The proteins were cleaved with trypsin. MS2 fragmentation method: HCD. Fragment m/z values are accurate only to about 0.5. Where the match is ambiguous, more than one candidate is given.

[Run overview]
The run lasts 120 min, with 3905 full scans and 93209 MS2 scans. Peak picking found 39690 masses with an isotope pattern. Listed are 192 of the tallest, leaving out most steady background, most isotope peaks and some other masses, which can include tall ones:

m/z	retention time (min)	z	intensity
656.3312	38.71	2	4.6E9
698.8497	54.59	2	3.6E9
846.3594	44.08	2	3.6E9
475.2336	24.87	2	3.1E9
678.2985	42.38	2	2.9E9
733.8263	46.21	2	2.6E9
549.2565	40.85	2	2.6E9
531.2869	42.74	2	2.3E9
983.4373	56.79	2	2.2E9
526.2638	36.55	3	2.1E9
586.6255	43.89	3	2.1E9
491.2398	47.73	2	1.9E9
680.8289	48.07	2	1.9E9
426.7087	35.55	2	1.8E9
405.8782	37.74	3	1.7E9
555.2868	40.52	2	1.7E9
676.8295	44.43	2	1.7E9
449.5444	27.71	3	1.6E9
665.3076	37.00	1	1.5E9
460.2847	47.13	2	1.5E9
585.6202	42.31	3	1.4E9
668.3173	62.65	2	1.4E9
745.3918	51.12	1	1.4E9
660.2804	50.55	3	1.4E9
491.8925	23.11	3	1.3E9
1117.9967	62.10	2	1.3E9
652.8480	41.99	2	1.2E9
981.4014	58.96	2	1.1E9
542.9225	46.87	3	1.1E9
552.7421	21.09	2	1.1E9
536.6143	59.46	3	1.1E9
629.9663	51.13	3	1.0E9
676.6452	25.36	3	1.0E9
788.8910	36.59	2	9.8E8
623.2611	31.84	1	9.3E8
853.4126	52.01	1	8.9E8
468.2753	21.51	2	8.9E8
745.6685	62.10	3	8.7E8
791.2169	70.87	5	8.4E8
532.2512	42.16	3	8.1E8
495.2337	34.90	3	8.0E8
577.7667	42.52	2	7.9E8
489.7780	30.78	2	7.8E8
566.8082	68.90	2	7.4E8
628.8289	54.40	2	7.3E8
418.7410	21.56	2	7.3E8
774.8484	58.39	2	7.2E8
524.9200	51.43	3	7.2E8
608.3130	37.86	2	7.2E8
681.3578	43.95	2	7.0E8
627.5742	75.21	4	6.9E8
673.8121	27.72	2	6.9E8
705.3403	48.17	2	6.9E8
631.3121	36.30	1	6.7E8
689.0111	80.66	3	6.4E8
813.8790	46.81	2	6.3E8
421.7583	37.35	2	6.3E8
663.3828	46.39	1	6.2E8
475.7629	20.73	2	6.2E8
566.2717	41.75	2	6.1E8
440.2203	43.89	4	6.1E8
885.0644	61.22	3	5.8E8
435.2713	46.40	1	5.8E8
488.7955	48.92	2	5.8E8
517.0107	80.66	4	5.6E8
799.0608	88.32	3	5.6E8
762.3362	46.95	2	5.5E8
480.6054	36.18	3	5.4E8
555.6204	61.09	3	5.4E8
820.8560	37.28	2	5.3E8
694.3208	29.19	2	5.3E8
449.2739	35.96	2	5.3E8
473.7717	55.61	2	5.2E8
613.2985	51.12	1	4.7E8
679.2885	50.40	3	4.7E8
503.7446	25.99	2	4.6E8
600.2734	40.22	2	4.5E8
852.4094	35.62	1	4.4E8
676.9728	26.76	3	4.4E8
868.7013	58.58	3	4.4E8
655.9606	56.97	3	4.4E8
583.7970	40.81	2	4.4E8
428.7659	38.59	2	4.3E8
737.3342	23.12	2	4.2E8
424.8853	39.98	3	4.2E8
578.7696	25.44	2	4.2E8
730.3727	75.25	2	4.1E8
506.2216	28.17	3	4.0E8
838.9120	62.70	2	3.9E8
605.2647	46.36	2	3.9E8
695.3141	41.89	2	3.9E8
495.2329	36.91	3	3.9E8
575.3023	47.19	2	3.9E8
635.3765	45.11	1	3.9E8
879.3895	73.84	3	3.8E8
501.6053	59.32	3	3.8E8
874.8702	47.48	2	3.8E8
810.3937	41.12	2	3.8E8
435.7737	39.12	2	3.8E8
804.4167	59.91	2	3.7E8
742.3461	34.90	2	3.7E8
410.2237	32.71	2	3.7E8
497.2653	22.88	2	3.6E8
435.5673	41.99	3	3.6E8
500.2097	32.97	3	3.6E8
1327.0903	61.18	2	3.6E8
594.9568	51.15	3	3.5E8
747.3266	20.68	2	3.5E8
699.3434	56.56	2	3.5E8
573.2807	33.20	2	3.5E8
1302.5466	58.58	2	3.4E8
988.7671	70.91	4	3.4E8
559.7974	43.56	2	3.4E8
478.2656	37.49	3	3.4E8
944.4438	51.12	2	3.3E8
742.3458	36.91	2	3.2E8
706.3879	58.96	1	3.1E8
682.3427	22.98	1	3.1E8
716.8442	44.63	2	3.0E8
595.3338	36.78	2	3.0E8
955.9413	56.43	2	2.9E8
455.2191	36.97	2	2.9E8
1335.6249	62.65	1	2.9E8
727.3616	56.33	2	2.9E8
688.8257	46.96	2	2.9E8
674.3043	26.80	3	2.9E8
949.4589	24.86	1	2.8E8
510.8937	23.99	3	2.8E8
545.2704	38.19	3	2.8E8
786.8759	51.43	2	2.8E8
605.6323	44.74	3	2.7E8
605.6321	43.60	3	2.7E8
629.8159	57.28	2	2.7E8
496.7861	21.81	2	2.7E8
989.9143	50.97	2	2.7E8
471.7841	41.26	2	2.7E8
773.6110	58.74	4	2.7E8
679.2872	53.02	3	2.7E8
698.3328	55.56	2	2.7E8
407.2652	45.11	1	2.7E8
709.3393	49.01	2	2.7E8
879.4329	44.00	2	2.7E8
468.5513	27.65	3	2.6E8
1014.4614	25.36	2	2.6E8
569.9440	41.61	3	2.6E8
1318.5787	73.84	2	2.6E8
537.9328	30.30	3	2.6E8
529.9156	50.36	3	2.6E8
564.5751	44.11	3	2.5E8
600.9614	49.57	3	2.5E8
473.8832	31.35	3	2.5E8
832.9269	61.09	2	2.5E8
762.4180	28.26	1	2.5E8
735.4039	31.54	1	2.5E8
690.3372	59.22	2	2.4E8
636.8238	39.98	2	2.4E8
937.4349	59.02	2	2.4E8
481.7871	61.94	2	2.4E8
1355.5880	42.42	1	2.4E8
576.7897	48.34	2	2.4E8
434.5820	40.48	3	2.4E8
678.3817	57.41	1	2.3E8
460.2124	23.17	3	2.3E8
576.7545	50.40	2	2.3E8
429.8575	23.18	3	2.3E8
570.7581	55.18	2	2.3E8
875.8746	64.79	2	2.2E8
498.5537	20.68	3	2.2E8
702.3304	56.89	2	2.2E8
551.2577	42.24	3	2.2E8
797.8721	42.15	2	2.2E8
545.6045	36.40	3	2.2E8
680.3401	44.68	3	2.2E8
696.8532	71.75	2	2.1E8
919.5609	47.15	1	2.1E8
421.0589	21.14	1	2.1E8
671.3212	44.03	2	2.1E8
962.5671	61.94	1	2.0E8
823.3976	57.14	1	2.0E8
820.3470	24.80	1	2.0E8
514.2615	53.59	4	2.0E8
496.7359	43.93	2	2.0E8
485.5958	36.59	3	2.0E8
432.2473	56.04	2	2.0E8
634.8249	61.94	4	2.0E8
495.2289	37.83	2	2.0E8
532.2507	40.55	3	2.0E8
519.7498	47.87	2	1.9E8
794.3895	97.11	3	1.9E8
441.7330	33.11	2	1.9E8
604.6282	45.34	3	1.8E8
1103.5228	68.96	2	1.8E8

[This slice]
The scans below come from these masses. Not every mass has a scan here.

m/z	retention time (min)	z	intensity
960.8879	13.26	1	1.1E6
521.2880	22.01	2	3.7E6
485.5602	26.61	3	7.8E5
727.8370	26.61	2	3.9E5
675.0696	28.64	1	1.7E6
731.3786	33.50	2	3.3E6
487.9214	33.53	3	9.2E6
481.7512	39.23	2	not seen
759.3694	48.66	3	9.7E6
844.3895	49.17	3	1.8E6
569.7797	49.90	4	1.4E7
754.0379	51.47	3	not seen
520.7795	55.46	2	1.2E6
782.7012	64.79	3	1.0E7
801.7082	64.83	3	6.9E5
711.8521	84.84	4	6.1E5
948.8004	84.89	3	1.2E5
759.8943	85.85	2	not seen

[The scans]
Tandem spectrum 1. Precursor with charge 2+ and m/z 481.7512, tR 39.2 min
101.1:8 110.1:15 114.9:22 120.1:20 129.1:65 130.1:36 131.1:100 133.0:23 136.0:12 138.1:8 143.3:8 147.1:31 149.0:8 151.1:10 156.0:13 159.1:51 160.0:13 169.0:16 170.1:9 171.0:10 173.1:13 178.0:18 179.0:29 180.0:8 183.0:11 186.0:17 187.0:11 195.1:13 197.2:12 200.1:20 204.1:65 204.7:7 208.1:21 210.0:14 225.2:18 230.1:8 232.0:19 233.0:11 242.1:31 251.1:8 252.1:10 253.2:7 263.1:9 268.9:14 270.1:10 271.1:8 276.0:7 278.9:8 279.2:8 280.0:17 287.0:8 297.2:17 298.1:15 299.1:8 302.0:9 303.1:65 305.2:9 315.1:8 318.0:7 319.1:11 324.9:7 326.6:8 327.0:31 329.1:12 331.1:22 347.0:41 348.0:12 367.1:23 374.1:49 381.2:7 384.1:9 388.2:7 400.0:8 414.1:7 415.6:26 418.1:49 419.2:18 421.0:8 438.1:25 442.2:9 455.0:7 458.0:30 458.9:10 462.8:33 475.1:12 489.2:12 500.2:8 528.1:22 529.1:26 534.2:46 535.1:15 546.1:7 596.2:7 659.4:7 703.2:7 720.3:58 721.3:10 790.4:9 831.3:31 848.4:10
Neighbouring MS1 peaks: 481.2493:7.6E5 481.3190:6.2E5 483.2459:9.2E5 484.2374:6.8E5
Top candidate: IQWC[+57.0215]AVGK isolated at M+1
Match confidence: almost certain
Ions assigned: 129.1 (y1-H2O), 303.1 (y3), 204.1 (y2), 720.3 (y6), 159.1 (immonium W), 374.1 (y4), 534.2 (y5), 242.1 (b2), 147.1 (y1), 225.2 (b2-NH3), 535.1 (y5 M+1), 848.4 (y7), 721.3 (y6 M+1), 659.4 (b5), 703.2 (y6-NH3)

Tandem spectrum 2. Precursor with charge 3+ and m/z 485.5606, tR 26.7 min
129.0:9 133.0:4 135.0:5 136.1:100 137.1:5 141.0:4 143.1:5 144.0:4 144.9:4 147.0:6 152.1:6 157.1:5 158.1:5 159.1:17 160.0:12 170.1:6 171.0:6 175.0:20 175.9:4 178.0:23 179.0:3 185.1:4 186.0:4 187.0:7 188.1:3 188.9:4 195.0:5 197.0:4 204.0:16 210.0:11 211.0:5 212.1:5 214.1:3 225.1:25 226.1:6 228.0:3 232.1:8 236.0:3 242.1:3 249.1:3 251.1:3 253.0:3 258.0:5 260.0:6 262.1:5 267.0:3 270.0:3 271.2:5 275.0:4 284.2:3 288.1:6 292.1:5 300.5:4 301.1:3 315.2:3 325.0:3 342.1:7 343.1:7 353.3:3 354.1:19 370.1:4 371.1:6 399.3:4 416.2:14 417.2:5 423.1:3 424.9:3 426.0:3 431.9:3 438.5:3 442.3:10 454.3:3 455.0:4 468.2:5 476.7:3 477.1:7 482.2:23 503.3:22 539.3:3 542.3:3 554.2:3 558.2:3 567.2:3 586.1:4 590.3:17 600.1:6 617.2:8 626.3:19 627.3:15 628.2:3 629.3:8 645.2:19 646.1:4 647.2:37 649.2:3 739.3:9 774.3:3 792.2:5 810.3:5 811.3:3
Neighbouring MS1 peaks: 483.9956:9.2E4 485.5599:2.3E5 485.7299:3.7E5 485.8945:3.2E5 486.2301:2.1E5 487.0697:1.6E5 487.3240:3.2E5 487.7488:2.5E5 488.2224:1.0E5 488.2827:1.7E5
Top candidate: SHEQYYGSSGALR
Match confidence: almost certain
Ions assigned: 136.1 (immonium Y), 647.2 (y7), 225.1 (b2), 178.0 (b3^2+), 482.2 (b4), 503.3 (y5), 175.0 (y1), 645.2 (b5), 354.1 (b3), 590.3 (y6), 416.2 (y4), 629.3 (y7-H2O), 288.1 (y2), 810.3 (y8), 417.2 (y4 M+1), 197.0 (a2), 646.1 (b5 M+1), 811.3 (y8 M+1)

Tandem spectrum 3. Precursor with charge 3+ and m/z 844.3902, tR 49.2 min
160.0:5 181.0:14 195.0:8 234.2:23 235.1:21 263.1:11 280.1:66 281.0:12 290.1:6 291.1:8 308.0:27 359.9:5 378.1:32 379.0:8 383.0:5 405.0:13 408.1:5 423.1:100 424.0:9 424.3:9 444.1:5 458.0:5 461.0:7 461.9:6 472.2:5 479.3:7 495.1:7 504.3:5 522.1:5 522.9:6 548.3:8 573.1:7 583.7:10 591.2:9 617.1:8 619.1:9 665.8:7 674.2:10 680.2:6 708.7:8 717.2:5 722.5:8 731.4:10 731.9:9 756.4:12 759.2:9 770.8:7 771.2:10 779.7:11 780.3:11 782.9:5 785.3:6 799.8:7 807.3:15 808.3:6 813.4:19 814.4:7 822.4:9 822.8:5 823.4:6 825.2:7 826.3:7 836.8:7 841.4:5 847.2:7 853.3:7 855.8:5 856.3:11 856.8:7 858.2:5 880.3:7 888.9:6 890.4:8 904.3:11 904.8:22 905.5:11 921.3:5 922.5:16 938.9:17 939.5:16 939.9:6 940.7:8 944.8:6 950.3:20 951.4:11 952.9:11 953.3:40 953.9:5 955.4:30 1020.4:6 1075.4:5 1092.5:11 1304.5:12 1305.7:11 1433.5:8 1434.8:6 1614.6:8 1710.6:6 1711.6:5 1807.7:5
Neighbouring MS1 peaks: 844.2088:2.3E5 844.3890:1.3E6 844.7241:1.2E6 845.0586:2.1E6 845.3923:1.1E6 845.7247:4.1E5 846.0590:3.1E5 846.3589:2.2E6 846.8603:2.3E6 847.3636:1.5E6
Top candidate: not identified

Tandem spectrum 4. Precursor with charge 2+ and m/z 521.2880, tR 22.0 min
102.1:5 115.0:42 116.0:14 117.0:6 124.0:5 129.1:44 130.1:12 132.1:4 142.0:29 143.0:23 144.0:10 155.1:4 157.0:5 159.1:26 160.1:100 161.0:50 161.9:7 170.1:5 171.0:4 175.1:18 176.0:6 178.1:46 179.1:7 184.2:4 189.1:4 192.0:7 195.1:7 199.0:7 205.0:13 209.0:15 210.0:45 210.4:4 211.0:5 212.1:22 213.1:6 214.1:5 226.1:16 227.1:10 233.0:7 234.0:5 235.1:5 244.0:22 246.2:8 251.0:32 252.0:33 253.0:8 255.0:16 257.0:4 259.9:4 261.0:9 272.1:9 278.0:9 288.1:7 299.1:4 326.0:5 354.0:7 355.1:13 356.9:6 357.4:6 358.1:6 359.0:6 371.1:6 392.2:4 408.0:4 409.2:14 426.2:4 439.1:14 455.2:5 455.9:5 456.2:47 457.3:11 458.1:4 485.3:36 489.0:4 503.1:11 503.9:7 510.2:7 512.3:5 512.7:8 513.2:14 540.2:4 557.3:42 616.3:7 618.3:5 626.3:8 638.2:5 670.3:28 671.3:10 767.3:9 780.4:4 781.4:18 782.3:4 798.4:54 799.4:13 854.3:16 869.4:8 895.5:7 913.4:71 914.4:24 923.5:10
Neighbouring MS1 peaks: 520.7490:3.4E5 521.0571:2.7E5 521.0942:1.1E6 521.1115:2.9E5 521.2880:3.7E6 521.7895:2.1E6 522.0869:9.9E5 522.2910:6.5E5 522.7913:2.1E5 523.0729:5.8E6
Top candidate: KDQLTPSPR
Match confidence: almost certain
Ions assigned: 913.4 (y8), 798.4 (y7), 456.2 (y4), 557.3 (y5), 485.3 (b4), 670.3 (y6), 914.4 (y8 M+1), 244.0 (b2), 175.1 (y1), 781.4 (y7-NH3), 255.0 (y2-NH3), 226.1 (b2-H2O), 439.1 (y4-NH3), 355.1 (b3-NH3), 799.4 (y7 M+1), 457.3 (y4 M+1), 671.3 (y6 M+1), 272.1 (y2), 354.0 (b3-H2O), 157.0 (y1-H2O), 782.3 (y7-NH3 M+1), 780.4 (y7-H2O)

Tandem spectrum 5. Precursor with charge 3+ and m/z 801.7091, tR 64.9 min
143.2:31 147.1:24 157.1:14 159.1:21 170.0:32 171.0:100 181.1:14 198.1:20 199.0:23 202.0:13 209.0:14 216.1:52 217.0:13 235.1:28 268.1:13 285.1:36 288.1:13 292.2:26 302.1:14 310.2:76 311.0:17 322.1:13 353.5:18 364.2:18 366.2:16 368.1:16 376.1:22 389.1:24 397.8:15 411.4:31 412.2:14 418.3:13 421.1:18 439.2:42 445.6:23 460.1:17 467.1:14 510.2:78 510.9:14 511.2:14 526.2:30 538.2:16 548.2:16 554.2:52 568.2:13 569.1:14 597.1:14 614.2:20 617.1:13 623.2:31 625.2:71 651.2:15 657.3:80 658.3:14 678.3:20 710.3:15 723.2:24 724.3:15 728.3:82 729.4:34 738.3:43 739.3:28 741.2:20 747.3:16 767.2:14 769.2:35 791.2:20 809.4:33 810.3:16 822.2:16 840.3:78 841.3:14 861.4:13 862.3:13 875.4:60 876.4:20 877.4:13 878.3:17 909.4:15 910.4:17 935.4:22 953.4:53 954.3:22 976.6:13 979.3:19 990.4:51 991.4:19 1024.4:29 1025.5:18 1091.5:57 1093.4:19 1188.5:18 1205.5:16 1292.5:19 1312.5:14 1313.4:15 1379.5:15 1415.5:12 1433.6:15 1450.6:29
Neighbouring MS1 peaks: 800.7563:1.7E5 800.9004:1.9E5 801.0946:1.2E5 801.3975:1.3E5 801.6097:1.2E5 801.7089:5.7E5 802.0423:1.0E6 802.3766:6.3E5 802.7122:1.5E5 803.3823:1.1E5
Top candidate: [+57.0215]-GTSVDDHALASSNTDFAFSLYK
Match confidence: more likely than not
Ions assigned: 728.3 (y6), 657.3 (y5), 510.2 (y4), 840.3 (b8), 310.2 (y2), 875.4 (y7), 1091.5 (y9), 953.4 (b9), 216.1 (b2), 990.4 (y8), 285.1 (b3-H2O), 769.2 (b7), 729.4 (y6 M+1), 1450.6 (y13), 1024.4 (b10), 147.1 (y1), 954.3 (b9 M+1), 614.2 (b6-H2O), 741.2 (a7), 876.4 (y7 M+1), 1093.4 (b11-H2O), 991.4 (y8 M+1), 1292.5 (y11), 1025.5 (b10 M+1), 1188.5 (y10-NH3), 822.2 (b8-H2O), 1205.5 (y10), 1433.6 (y13-NH3), 710.3 (y6-H2O), 1379.5 (y12), 841.3 (b8 M+1), 1312.5 (b13), 658.3 (y5 M+1)

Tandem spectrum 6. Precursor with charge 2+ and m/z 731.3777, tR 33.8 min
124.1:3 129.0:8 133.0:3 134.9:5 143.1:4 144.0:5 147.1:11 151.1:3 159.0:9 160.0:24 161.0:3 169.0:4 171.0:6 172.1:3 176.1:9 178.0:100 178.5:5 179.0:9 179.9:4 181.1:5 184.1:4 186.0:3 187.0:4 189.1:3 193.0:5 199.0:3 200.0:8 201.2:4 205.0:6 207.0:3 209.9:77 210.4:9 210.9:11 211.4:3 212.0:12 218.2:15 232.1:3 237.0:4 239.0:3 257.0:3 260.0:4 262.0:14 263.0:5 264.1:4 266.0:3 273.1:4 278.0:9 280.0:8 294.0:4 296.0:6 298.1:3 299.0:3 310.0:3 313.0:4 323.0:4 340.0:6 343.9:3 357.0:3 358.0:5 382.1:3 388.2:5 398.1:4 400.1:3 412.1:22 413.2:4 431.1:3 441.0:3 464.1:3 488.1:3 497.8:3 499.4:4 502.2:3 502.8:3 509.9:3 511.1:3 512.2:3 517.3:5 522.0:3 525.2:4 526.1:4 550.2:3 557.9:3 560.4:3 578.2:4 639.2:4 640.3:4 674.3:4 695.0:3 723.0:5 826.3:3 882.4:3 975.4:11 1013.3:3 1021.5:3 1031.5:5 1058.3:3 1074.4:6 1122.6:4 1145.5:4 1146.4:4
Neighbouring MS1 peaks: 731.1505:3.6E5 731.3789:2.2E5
Top candidate: NPQTHYYAVAVAK
Match confidence: highly likely
Ions assigned: 218.2 (y2), 212.0 (b2), 147.1 (y1), 975.4 (b8), 129.0 (y1-H2O), 340.0 (b3), 1074.4 (b9), 388.2 (y4), 1145.5 (b10), 1146.4 (b10 M+1), 1122.6 (y10), 323.0 (b3-NH3), 184.1 (a2), 578.2 (b5), 1021.5 (y9), 550.2 (a5)

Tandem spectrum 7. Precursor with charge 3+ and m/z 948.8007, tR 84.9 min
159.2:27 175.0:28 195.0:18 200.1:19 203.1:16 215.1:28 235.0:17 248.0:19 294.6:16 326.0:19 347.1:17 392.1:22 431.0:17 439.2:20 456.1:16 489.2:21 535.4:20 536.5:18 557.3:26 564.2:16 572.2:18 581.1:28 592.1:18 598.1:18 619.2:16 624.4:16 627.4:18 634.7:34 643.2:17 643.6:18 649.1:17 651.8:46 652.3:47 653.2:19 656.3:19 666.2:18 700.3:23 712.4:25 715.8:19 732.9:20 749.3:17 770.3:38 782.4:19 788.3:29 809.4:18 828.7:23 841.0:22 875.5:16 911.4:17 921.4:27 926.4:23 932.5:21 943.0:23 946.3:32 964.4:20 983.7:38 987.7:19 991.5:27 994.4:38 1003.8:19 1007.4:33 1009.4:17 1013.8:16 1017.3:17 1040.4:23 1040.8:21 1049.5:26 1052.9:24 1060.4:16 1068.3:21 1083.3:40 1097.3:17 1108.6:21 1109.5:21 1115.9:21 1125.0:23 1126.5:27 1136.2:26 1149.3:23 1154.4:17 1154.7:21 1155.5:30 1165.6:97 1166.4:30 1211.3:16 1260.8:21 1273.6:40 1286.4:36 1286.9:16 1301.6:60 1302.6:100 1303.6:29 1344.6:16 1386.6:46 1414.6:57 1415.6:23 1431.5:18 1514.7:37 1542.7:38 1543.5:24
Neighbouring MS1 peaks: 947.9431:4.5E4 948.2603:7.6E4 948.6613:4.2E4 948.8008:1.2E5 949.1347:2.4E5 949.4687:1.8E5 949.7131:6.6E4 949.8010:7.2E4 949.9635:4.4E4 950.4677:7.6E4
Top candidate: FC[+57.0215]ADRPFLFFIQHGNTGAILFC[+57.0215]GR
Match confidence: almost certain
Ions assigned: 1302.6 (y12), 1165.6 (y11), 1301.6 (b10), 1414.6 (b11), 652.3 (y5), 651.8 (y12^2+), 1386.6 (a11), 1273.6 (a10), 1542.7 (b12), 994.4 (y9), 1007.4 (b8), 1166.4 (y11 M+1), 1303.6 (y12 M+1), 215.1 (y2-NH3), 175.0 (y1), 1126.5 (a9), 1049.5 (y18^2+), 1543.5 (b12 M+1), 1415.6 (b11 M+1), 926.4 (b15^2+), 1040.4 (b18^2+ or y18-H2O^2+), 943.0 (prec-H2O^3+), 392.1 (y3), 1108.6 (y10), 715.8 (y13^2+), 653.2 (y5 M+1), 1154.4 (b9)

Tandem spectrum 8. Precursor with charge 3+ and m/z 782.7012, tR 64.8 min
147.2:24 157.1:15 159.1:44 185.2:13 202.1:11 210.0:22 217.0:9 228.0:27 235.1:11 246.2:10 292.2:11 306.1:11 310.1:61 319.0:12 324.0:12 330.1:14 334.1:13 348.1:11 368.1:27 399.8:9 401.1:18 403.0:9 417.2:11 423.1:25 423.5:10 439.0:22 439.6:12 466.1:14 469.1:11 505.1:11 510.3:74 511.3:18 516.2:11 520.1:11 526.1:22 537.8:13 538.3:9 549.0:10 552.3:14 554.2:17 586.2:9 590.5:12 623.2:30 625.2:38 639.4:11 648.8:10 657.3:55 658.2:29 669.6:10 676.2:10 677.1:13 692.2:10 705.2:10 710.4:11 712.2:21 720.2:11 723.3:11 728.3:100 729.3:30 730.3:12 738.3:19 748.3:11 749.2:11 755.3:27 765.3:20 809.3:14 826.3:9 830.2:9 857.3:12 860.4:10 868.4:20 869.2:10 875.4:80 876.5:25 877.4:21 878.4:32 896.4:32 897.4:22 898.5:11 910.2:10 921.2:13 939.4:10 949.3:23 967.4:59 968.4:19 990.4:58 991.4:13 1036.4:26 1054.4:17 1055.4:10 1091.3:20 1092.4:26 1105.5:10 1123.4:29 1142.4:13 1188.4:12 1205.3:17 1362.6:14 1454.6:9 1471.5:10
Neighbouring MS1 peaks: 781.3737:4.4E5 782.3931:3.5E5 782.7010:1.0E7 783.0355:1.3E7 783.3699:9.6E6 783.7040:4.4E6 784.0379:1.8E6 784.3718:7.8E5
Top candidate: GTSVDDHALASSNTDFAFSLYK
Match confidence: almost certain
Ions assigned: 728.3 (y6), 875.4 (y7), 510.3 (y4), 310.1 (y2), 967.4 (b10), 990.4 (y8), 657.3 (y5), 159.1 (b2), 878.4 (b9-H2O), 896.4 (b9), 729.3 (y6 M+1), 1123.4 (b12-H2O), 658.2 (y5 M+1), 755.3 (a8), 228.0 (b3-H2O), 1036.4 (b11-H2O), 876.5 (y7 M+1), 423.1 (y3), 147.2 (y1), 897.4 (b9 M+1), 712.2 (b7), 868.4 (a9), 968.4 (b10 M+1), 511.3 (y4 M+1), 1054.4 (b11), 991.4 (y8 M+1), 939.4 (a10), 1471.5 (b15), 1055.4 (b11 M+1)

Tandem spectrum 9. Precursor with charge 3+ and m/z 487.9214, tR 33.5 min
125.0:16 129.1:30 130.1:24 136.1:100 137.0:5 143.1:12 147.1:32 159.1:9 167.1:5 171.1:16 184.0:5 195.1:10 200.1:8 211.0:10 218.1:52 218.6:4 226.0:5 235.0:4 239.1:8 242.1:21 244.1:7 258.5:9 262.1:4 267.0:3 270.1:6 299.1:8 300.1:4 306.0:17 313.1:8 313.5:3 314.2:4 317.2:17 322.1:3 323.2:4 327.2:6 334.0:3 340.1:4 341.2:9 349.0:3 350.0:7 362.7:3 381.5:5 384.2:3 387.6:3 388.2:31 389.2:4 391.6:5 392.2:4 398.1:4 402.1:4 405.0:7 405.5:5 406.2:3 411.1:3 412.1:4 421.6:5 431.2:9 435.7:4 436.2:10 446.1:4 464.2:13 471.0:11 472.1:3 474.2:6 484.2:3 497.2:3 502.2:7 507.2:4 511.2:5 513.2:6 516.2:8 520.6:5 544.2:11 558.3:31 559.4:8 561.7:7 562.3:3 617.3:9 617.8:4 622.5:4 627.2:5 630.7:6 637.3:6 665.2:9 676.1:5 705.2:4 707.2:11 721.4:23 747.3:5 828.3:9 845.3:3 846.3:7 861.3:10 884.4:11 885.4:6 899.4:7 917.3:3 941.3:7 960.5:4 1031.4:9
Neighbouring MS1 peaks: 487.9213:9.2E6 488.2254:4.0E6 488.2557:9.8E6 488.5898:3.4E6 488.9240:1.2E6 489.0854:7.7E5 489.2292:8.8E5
The same neutral mass as scan 6, at another charge and at about the same time. Recurring here: scan 6's b3, y1, y2 and y4.
Top candidate: NPQTHYYAVAVAK
Match confidence: almost certain
Ions assigned: 136.1 (immonium Y), 218.1 (y2), 147.1 (y1), 558.3 (y6), 388.2 (y4), 129.1 (y1-H2O), 721.4 (y7), 317.2 (y3), 884.4 (y8), 195.1 (b2-NH3), 159.1 (y3^2+), 617.3 (y11-NH3^2+ or y11-H2O^2+), 341.2 (y9^3+), 299.1 (y3-H2O), 200.1 (y2-H2O), 559.4 (y6 M+1), 561.7 (y10^2+), 885.4 (y8 M+1), 184.0 (a2), 511.2 (y9^2+), 389.2 (y4 M+1), 340.1 (b3), 322.1 (b3-H2O)

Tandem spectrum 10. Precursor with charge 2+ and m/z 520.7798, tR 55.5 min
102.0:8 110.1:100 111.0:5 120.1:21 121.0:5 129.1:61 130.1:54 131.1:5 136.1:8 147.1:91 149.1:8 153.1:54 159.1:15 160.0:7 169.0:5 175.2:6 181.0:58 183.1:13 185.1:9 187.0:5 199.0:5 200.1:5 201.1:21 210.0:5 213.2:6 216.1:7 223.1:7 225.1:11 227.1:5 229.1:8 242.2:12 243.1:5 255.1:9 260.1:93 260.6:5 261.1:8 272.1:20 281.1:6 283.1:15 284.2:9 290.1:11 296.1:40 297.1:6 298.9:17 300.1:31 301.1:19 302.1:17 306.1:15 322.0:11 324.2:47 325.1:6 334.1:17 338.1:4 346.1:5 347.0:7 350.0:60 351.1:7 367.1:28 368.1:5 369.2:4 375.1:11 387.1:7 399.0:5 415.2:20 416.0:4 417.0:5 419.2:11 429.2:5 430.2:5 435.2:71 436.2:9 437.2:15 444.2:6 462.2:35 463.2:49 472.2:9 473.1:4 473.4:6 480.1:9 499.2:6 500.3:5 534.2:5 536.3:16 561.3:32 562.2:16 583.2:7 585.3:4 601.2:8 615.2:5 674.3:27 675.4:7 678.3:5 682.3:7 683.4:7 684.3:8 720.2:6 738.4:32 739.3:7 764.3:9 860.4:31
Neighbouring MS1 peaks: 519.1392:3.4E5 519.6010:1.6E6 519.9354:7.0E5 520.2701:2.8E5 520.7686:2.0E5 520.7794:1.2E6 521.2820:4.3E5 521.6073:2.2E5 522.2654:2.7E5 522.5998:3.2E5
Top candidate: [+43.0058]-HWLVSDIK
Match confidence: highly likely
Ions assigned: 110.1 (immonium H), 260.1 (y2), 147.1 (y1), 129.1 (y1-H2O), 181.0 (b1), 153.1 (a1), 462.2 (y4), 561.3 (y5), 860.4 (y7), 367.1 (b2), 674.3 (y6), 562.2 (y5 M+1), 159.1 (immonium W), 242.2 (y2-H2O), 375.1 (y3), 480.1 (b3), 675.4 (y6 M+1), 444.2 (y4-H2O), 368.1 (b2 M+1)

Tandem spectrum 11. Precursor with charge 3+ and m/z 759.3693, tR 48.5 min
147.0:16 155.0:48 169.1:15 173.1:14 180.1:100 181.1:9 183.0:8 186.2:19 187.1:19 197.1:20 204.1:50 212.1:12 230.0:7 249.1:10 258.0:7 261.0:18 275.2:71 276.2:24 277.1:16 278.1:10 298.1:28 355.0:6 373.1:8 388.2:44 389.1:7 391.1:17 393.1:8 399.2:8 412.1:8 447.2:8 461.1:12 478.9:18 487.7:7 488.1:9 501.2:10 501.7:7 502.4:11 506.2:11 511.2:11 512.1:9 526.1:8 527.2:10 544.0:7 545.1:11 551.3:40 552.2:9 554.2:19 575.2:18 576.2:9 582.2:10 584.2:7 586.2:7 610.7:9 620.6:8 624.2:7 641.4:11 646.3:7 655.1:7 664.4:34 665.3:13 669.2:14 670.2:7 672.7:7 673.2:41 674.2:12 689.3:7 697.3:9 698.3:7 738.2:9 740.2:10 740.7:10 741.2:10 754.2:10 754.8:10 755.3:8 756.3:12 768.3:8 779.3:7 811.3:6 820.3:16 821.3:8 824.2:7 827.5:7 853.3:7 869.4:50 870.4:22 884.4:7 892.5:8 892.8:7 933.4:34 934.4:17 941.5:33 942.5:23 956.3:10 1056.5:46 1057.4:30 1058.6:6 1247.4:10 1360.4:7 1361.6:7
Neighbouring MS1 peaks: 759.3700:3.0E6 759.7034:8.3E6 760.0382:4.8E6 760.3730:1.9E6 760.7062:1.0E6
Top candidate: IM[+15.9949]KGEAD[+57.0215]AMSLDGGYLYIAGK
Match confidence: more likely than not
Ions assigned: 275.2 (y3), 204.1 (y2), 1056.5 (y10), 388.2 (y4), 551.3 (y5), 664.4 (y6), 941.5 (y9), 1057.4 (y10 M+1), 942.5 (y9 M+1), 554.2 (b10^2+), 261.0 (b2), 575.2 (b5), 147.0 (y1), 665.3 (y6 M+1), 552.2 (y5 M+1), 576.2 (b5 M+1), 697.3 (b13^2+), 610.7 (b11^2+), 884.4 (y8), 827.5 (y7), 258.0 (y3-NH3)

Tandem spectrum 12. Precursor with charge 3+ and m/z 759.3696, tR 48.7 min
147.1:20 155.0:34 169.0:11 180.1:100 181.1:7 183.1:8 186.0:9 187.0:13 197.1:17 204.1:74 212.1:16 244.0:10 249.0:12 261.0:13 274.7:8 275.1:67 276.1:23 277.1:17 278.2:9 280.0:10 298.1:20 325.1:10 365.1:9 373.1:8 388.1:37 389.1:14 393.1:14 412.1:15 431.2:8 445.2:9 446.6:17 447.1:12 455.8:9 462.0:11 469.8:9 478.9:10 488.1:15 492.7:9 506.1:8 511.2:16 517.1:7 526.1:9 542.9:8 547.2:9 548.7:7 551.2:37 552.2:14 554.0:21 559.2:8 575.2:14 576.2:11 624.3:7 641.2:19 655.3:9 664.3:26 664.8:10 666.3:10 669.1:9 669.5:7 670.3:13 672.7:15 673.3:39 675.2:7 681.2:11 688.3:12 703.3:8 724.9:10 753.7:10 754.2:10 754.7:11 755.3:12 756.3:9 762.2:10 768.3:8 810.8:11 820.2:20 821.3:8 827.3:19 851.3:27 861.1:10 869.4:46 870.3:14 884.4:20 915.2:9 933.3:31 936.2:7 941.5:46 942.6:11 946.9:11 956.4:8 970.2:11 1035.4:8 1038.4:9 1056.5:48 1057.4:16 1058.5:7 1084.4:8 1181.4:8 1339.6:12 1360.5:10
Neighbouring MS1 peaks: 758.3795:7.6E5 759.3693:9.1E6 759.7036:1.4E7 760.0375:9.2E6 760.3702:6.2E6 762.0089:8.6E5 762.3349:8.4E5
Top candidate: IM[+15.9949]KGEADAM[+57.0215]SLDGGYLYIAGK
Match confidence: about even
Other contenders: IM[+15.9949]KGEAD[+57.0215]AMSLDGGYLYIAGK (less likely); IM[+15.9949]KGE[+57.0215]ADAMSLDGGYLYIAGK (less likely)
The peaks do not settle the modification site.
Ions assigned for the first candidate: 204.1 (y2), 275.1 (y3), 1056.5 (y10), 941.5 (y9), 551.2 (y5), 388.1 (y4), 851.3 (y16^2+), 664.3 (y6), 147.1 (y1), 884.4 (y8), 827.3 (y7), 1057.4 (y10 M+1), 575.2 (b5), 552.2 (y5 M+1), 187.0 (y2-NH3), 261.0 (b2), 942.6 (y9 M+1), 547.2 (a5)

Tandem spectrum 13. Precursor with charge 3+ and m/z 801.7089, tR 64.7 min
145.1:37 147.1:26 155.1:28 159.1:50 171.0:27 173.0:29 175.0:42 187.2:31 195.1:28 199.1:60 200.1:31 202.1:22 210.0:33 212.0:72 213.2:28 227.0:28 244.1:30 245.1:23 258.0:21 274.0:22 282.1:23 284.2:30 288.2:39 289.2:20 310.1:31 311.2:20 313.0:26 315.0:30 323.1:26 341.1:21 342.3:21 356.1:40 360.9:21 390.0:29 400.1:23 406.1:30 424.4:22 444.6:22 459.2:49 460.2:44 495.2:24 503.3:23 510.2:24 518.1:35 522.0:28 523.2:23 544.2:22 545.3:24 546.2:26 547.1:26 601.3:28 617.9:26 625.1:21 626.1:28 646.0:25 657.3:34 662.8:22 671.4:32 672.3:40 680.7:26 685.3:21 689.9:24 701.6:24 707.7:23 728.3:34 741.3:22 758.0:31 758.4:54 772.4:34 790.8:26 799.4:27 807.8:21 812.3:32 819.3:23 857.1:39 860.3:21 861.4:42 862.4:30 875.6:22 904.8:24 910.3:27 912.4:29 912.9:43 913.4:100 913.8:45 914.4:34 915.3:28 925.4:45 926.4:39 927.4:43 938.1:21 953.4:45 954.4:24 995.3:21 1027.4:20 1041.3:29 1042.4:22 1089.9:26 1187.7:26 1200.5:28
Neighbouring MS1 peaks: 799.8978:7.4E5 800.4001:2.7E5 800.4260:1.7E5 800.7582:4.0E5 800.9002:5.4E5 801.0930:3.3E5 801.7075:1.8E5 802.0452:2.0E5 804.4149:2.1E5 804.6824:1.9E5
Top candidate: GTSVDDH[+57.0215]ALASSNTDFAFSLYK
Match confidence: less likely
Other contenders: [+57.0215]-GTSVDDHALASSNTDFAFSLYK (less likely); GTSVDD[+57.0215]HALASSNTDFAFSLYK (less likely); GTSVD[+57.0215]DHALASSNTDFAFSLYK (less likely)
The peaks do not settle the modification site.
Ions assigned for the first candidate: 159.1 (b2), 953.4 (b9), 657.3 (y5), 728.3 (y6), 310.1 (y2), 147.1 (y1), 510.2 (y4), 954.4 (b9 M+1), 875.6 (y7)

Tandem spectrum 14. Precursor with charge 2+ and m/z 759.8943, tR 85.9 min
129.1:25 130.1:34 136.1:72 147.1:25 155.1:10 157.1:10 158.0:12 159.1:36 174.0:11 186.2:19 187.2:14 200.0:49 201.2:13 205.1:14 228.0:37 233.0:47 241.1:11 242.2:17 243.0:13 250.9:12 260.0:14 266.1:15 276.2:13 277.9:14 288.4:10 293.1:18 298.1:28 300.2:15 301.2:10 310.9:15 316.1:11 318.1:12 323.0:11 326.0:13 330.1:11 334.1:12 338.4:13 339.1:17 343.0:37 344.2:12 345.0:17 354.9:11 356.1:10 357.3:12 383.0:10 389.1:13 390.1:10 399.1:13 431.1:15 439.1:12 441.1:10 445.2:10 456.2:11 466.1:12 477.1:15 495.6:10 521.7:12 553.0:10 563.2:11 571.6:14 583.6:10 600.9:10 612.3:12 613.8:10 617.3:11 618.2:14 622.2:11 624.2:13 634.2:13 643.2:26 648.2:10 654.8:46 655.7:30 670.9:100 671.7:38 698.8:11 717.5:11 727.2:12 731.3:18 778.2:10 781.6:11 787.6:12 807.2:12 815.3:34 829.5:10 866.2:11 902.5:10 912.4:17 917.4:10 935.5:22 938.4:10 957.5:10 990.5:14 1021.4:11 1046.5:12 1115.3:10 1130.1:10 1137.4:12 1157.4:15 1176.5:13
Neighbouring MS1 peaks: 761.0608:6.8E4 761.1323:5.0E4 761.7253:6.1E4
Top candidate: [+57.0215]-GLDLQGFLNDLEK
Match confidence: more likely than not
Ions assigned: 200.0 (a2), 228.0 (b2), 343.0 (b3), 130.1 (y1-NH3), 147.1 (y1), 935.5 (y8), 731.3 (y6), 618.2 (y5), 1176.5 (y10), 389.1 (y3), 624.2 (b6-NH3), 1046.5 (y9-NH3), 456.2 (b4), 917.4 (y8-H2O)

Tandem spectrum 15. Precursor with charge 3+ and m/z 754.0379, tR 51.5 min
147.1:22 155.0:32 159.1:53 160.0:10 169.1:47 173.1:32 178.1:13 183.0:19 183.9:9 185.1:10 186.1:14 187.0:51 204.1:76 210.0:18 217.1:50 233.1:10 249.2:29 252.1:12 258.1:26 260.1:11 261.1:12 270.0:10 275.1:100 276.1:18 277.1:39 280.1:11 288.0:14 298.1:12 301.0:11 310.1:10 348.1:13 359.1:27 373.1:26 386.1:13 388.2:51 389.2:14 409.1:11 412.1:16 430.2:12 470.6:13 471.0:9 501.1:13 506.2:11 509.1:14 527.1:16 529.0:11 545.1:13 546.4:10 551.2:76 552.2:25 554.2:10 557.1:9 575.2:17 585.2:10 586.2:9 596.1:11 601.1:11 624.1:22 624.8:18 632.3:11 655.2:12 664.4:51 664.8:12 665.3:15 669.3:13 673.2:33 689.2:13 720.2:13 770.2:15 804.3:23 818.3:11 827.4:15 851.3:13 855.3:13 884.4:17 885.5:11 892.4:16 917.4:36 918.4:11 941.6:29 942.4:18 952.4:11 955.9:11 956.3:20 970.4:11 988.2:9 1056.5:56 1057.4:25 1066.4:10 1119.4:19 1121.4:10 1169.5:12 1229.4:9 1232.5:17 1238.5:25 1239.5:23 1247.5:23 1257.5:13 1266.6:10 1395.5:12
Top candidate: IMKGEADAM[+57.0215]SLDGGYLYIAGK
Match confidence: about even
Other contenders: IMKGEAD[+57.0215]AMSLDGGYLYIAGK (less likely)
The peaks do not settle the modification site.
Ions assigned for the first candidate: 275.1 (y3), 551.2 (y5), 204.1 (y2), 1056.5 (y10), 664.4 (y6), 187.0 (b3^2+ or y2-NH3), 388.2 (y4), 217.1 (a2), 258.1 (y3-NH3), 373.1 (b3 or b7^2+), 552.2 (y5 M+1), 147.1 (y1), 884.4 (y8), 412.1 (b4-H2O), 827.4 (y7), 389.2 (y4 M+1), 186.1 (y2-H2O), 851.3 (y16^2+), 855.3 (b16^2+), 1169.5 (y11), 430.2 (b4), 280.1 (b5^2+), 885.5 (y8 M+1), 529.0 (y10^2+), 585.2 (y11^2+), 546.4 (b10^2+)

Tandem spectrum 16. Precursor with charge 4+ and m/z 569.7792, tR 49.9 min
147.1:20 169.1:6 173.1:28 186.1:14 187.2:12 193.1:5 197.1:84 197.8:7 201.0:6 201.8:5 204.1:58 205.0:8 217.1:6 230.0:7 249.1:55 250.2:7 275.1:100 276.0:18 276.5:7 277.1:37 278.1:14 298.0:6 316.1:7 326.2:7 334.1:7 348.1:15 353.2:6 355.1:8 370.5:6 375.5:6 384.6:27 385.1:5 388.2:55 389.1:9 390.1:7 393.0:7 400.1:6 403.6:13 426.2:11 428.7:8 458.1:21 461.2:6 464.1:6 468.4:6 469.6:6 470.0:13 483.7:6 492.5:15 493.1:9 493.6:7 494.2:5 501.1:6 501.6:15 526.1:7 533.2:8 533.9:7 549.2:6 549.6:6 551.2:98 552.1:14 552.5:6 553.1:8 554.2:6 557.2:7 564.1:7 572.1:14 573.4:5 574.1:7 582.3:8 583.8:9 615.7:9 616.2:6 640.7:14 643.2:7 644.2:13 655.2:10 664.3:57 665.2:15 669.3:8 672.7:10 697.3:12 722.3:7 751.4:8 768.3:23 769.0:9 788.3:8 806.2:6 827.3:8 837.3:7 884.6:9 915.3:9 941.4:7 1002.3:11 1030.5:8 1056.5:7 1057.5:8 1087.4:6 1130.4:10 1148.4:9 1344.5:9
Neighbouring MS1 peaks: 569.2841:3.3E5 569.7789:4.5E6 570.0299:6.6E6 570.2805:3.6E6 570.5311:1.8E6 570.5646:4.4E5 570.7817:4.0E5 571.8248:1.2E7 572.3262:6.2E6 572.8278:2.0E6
Top candidate: IM[+15.9949]KGEADAM[+57.0215]SLDGGYLYIAGK
Match confidence: less likely
Other contenders: [+57.0215]-IM[+15.9949]KGEADAMSLDGGYLYIAGK (less likely); IM[+15.9949]KGEAD[+57.0215]AMSLDGGYLYIAGK (less likely)
The peaks do not settle the modification site.
Ions assigned for the first candidate: 275.1 (y3), 551.2 (y5), 204.1 (y2), 664.3 (y6), 388.2 (y4), 147.1 (y1), 665.2 (y6 M+1), 552.1 (y5 M+1), 186.1 (y2-H2O), 697.3 (b13^2+), 672.7 (y19^3+), 884.6 (y8), 827.3 (y7), 557.2 (b5-H2O), 1056.5 (y10), 941.4 (y9)

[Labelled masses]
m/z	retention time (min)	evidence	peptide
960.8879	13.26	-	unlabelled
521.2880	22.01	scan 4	KDQLTPSPR
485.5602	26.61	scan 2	SHEQYYGSSGALR
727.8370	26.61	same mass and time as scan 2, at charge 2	SHEQYYGSSGALR
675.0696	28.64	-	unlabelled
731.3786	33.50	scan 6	NPQTHYYAVAVAK
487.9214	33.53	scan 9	NPQTHYYAVAVAK
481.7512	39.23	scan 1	IQWC[+57.0215]AVGK isolated at M+1
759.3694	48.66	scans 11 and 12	IM[+15.9949]KGEAD[+57.0215]AMSLDGGYLYIAGK (uncertain)
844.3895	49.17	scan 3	unlabelled
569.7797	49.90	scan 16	IM[+15.9949]KGEADAM[+57.0215]SLDGGYLYIAGK (only a guess)
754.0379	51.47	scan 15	IMKGEADAM[+57.0215]SLDGGYLYIAGK (uncertain)
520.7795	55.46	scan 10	[+43.0058]-HWLVSDIK
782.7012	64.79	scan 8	GTSVDDHALASSNTDFAFSLYK
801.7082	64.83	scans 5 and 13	[+57.0215]-GTSVDDHALASSNTDFAFSLYK (uncertain)
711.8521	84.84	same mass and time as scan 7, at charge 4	FC[+57.0215]ADRPFLFFIQHGNTGAILFC[+57.0215]GR
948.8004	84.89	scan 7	FC[+57.0215]ADRPFLFFIQHGNTGAILFC[+57.0215]GR
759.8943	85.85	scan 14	[+57.0215]-GLDLQGFLNDLEK (uncertain)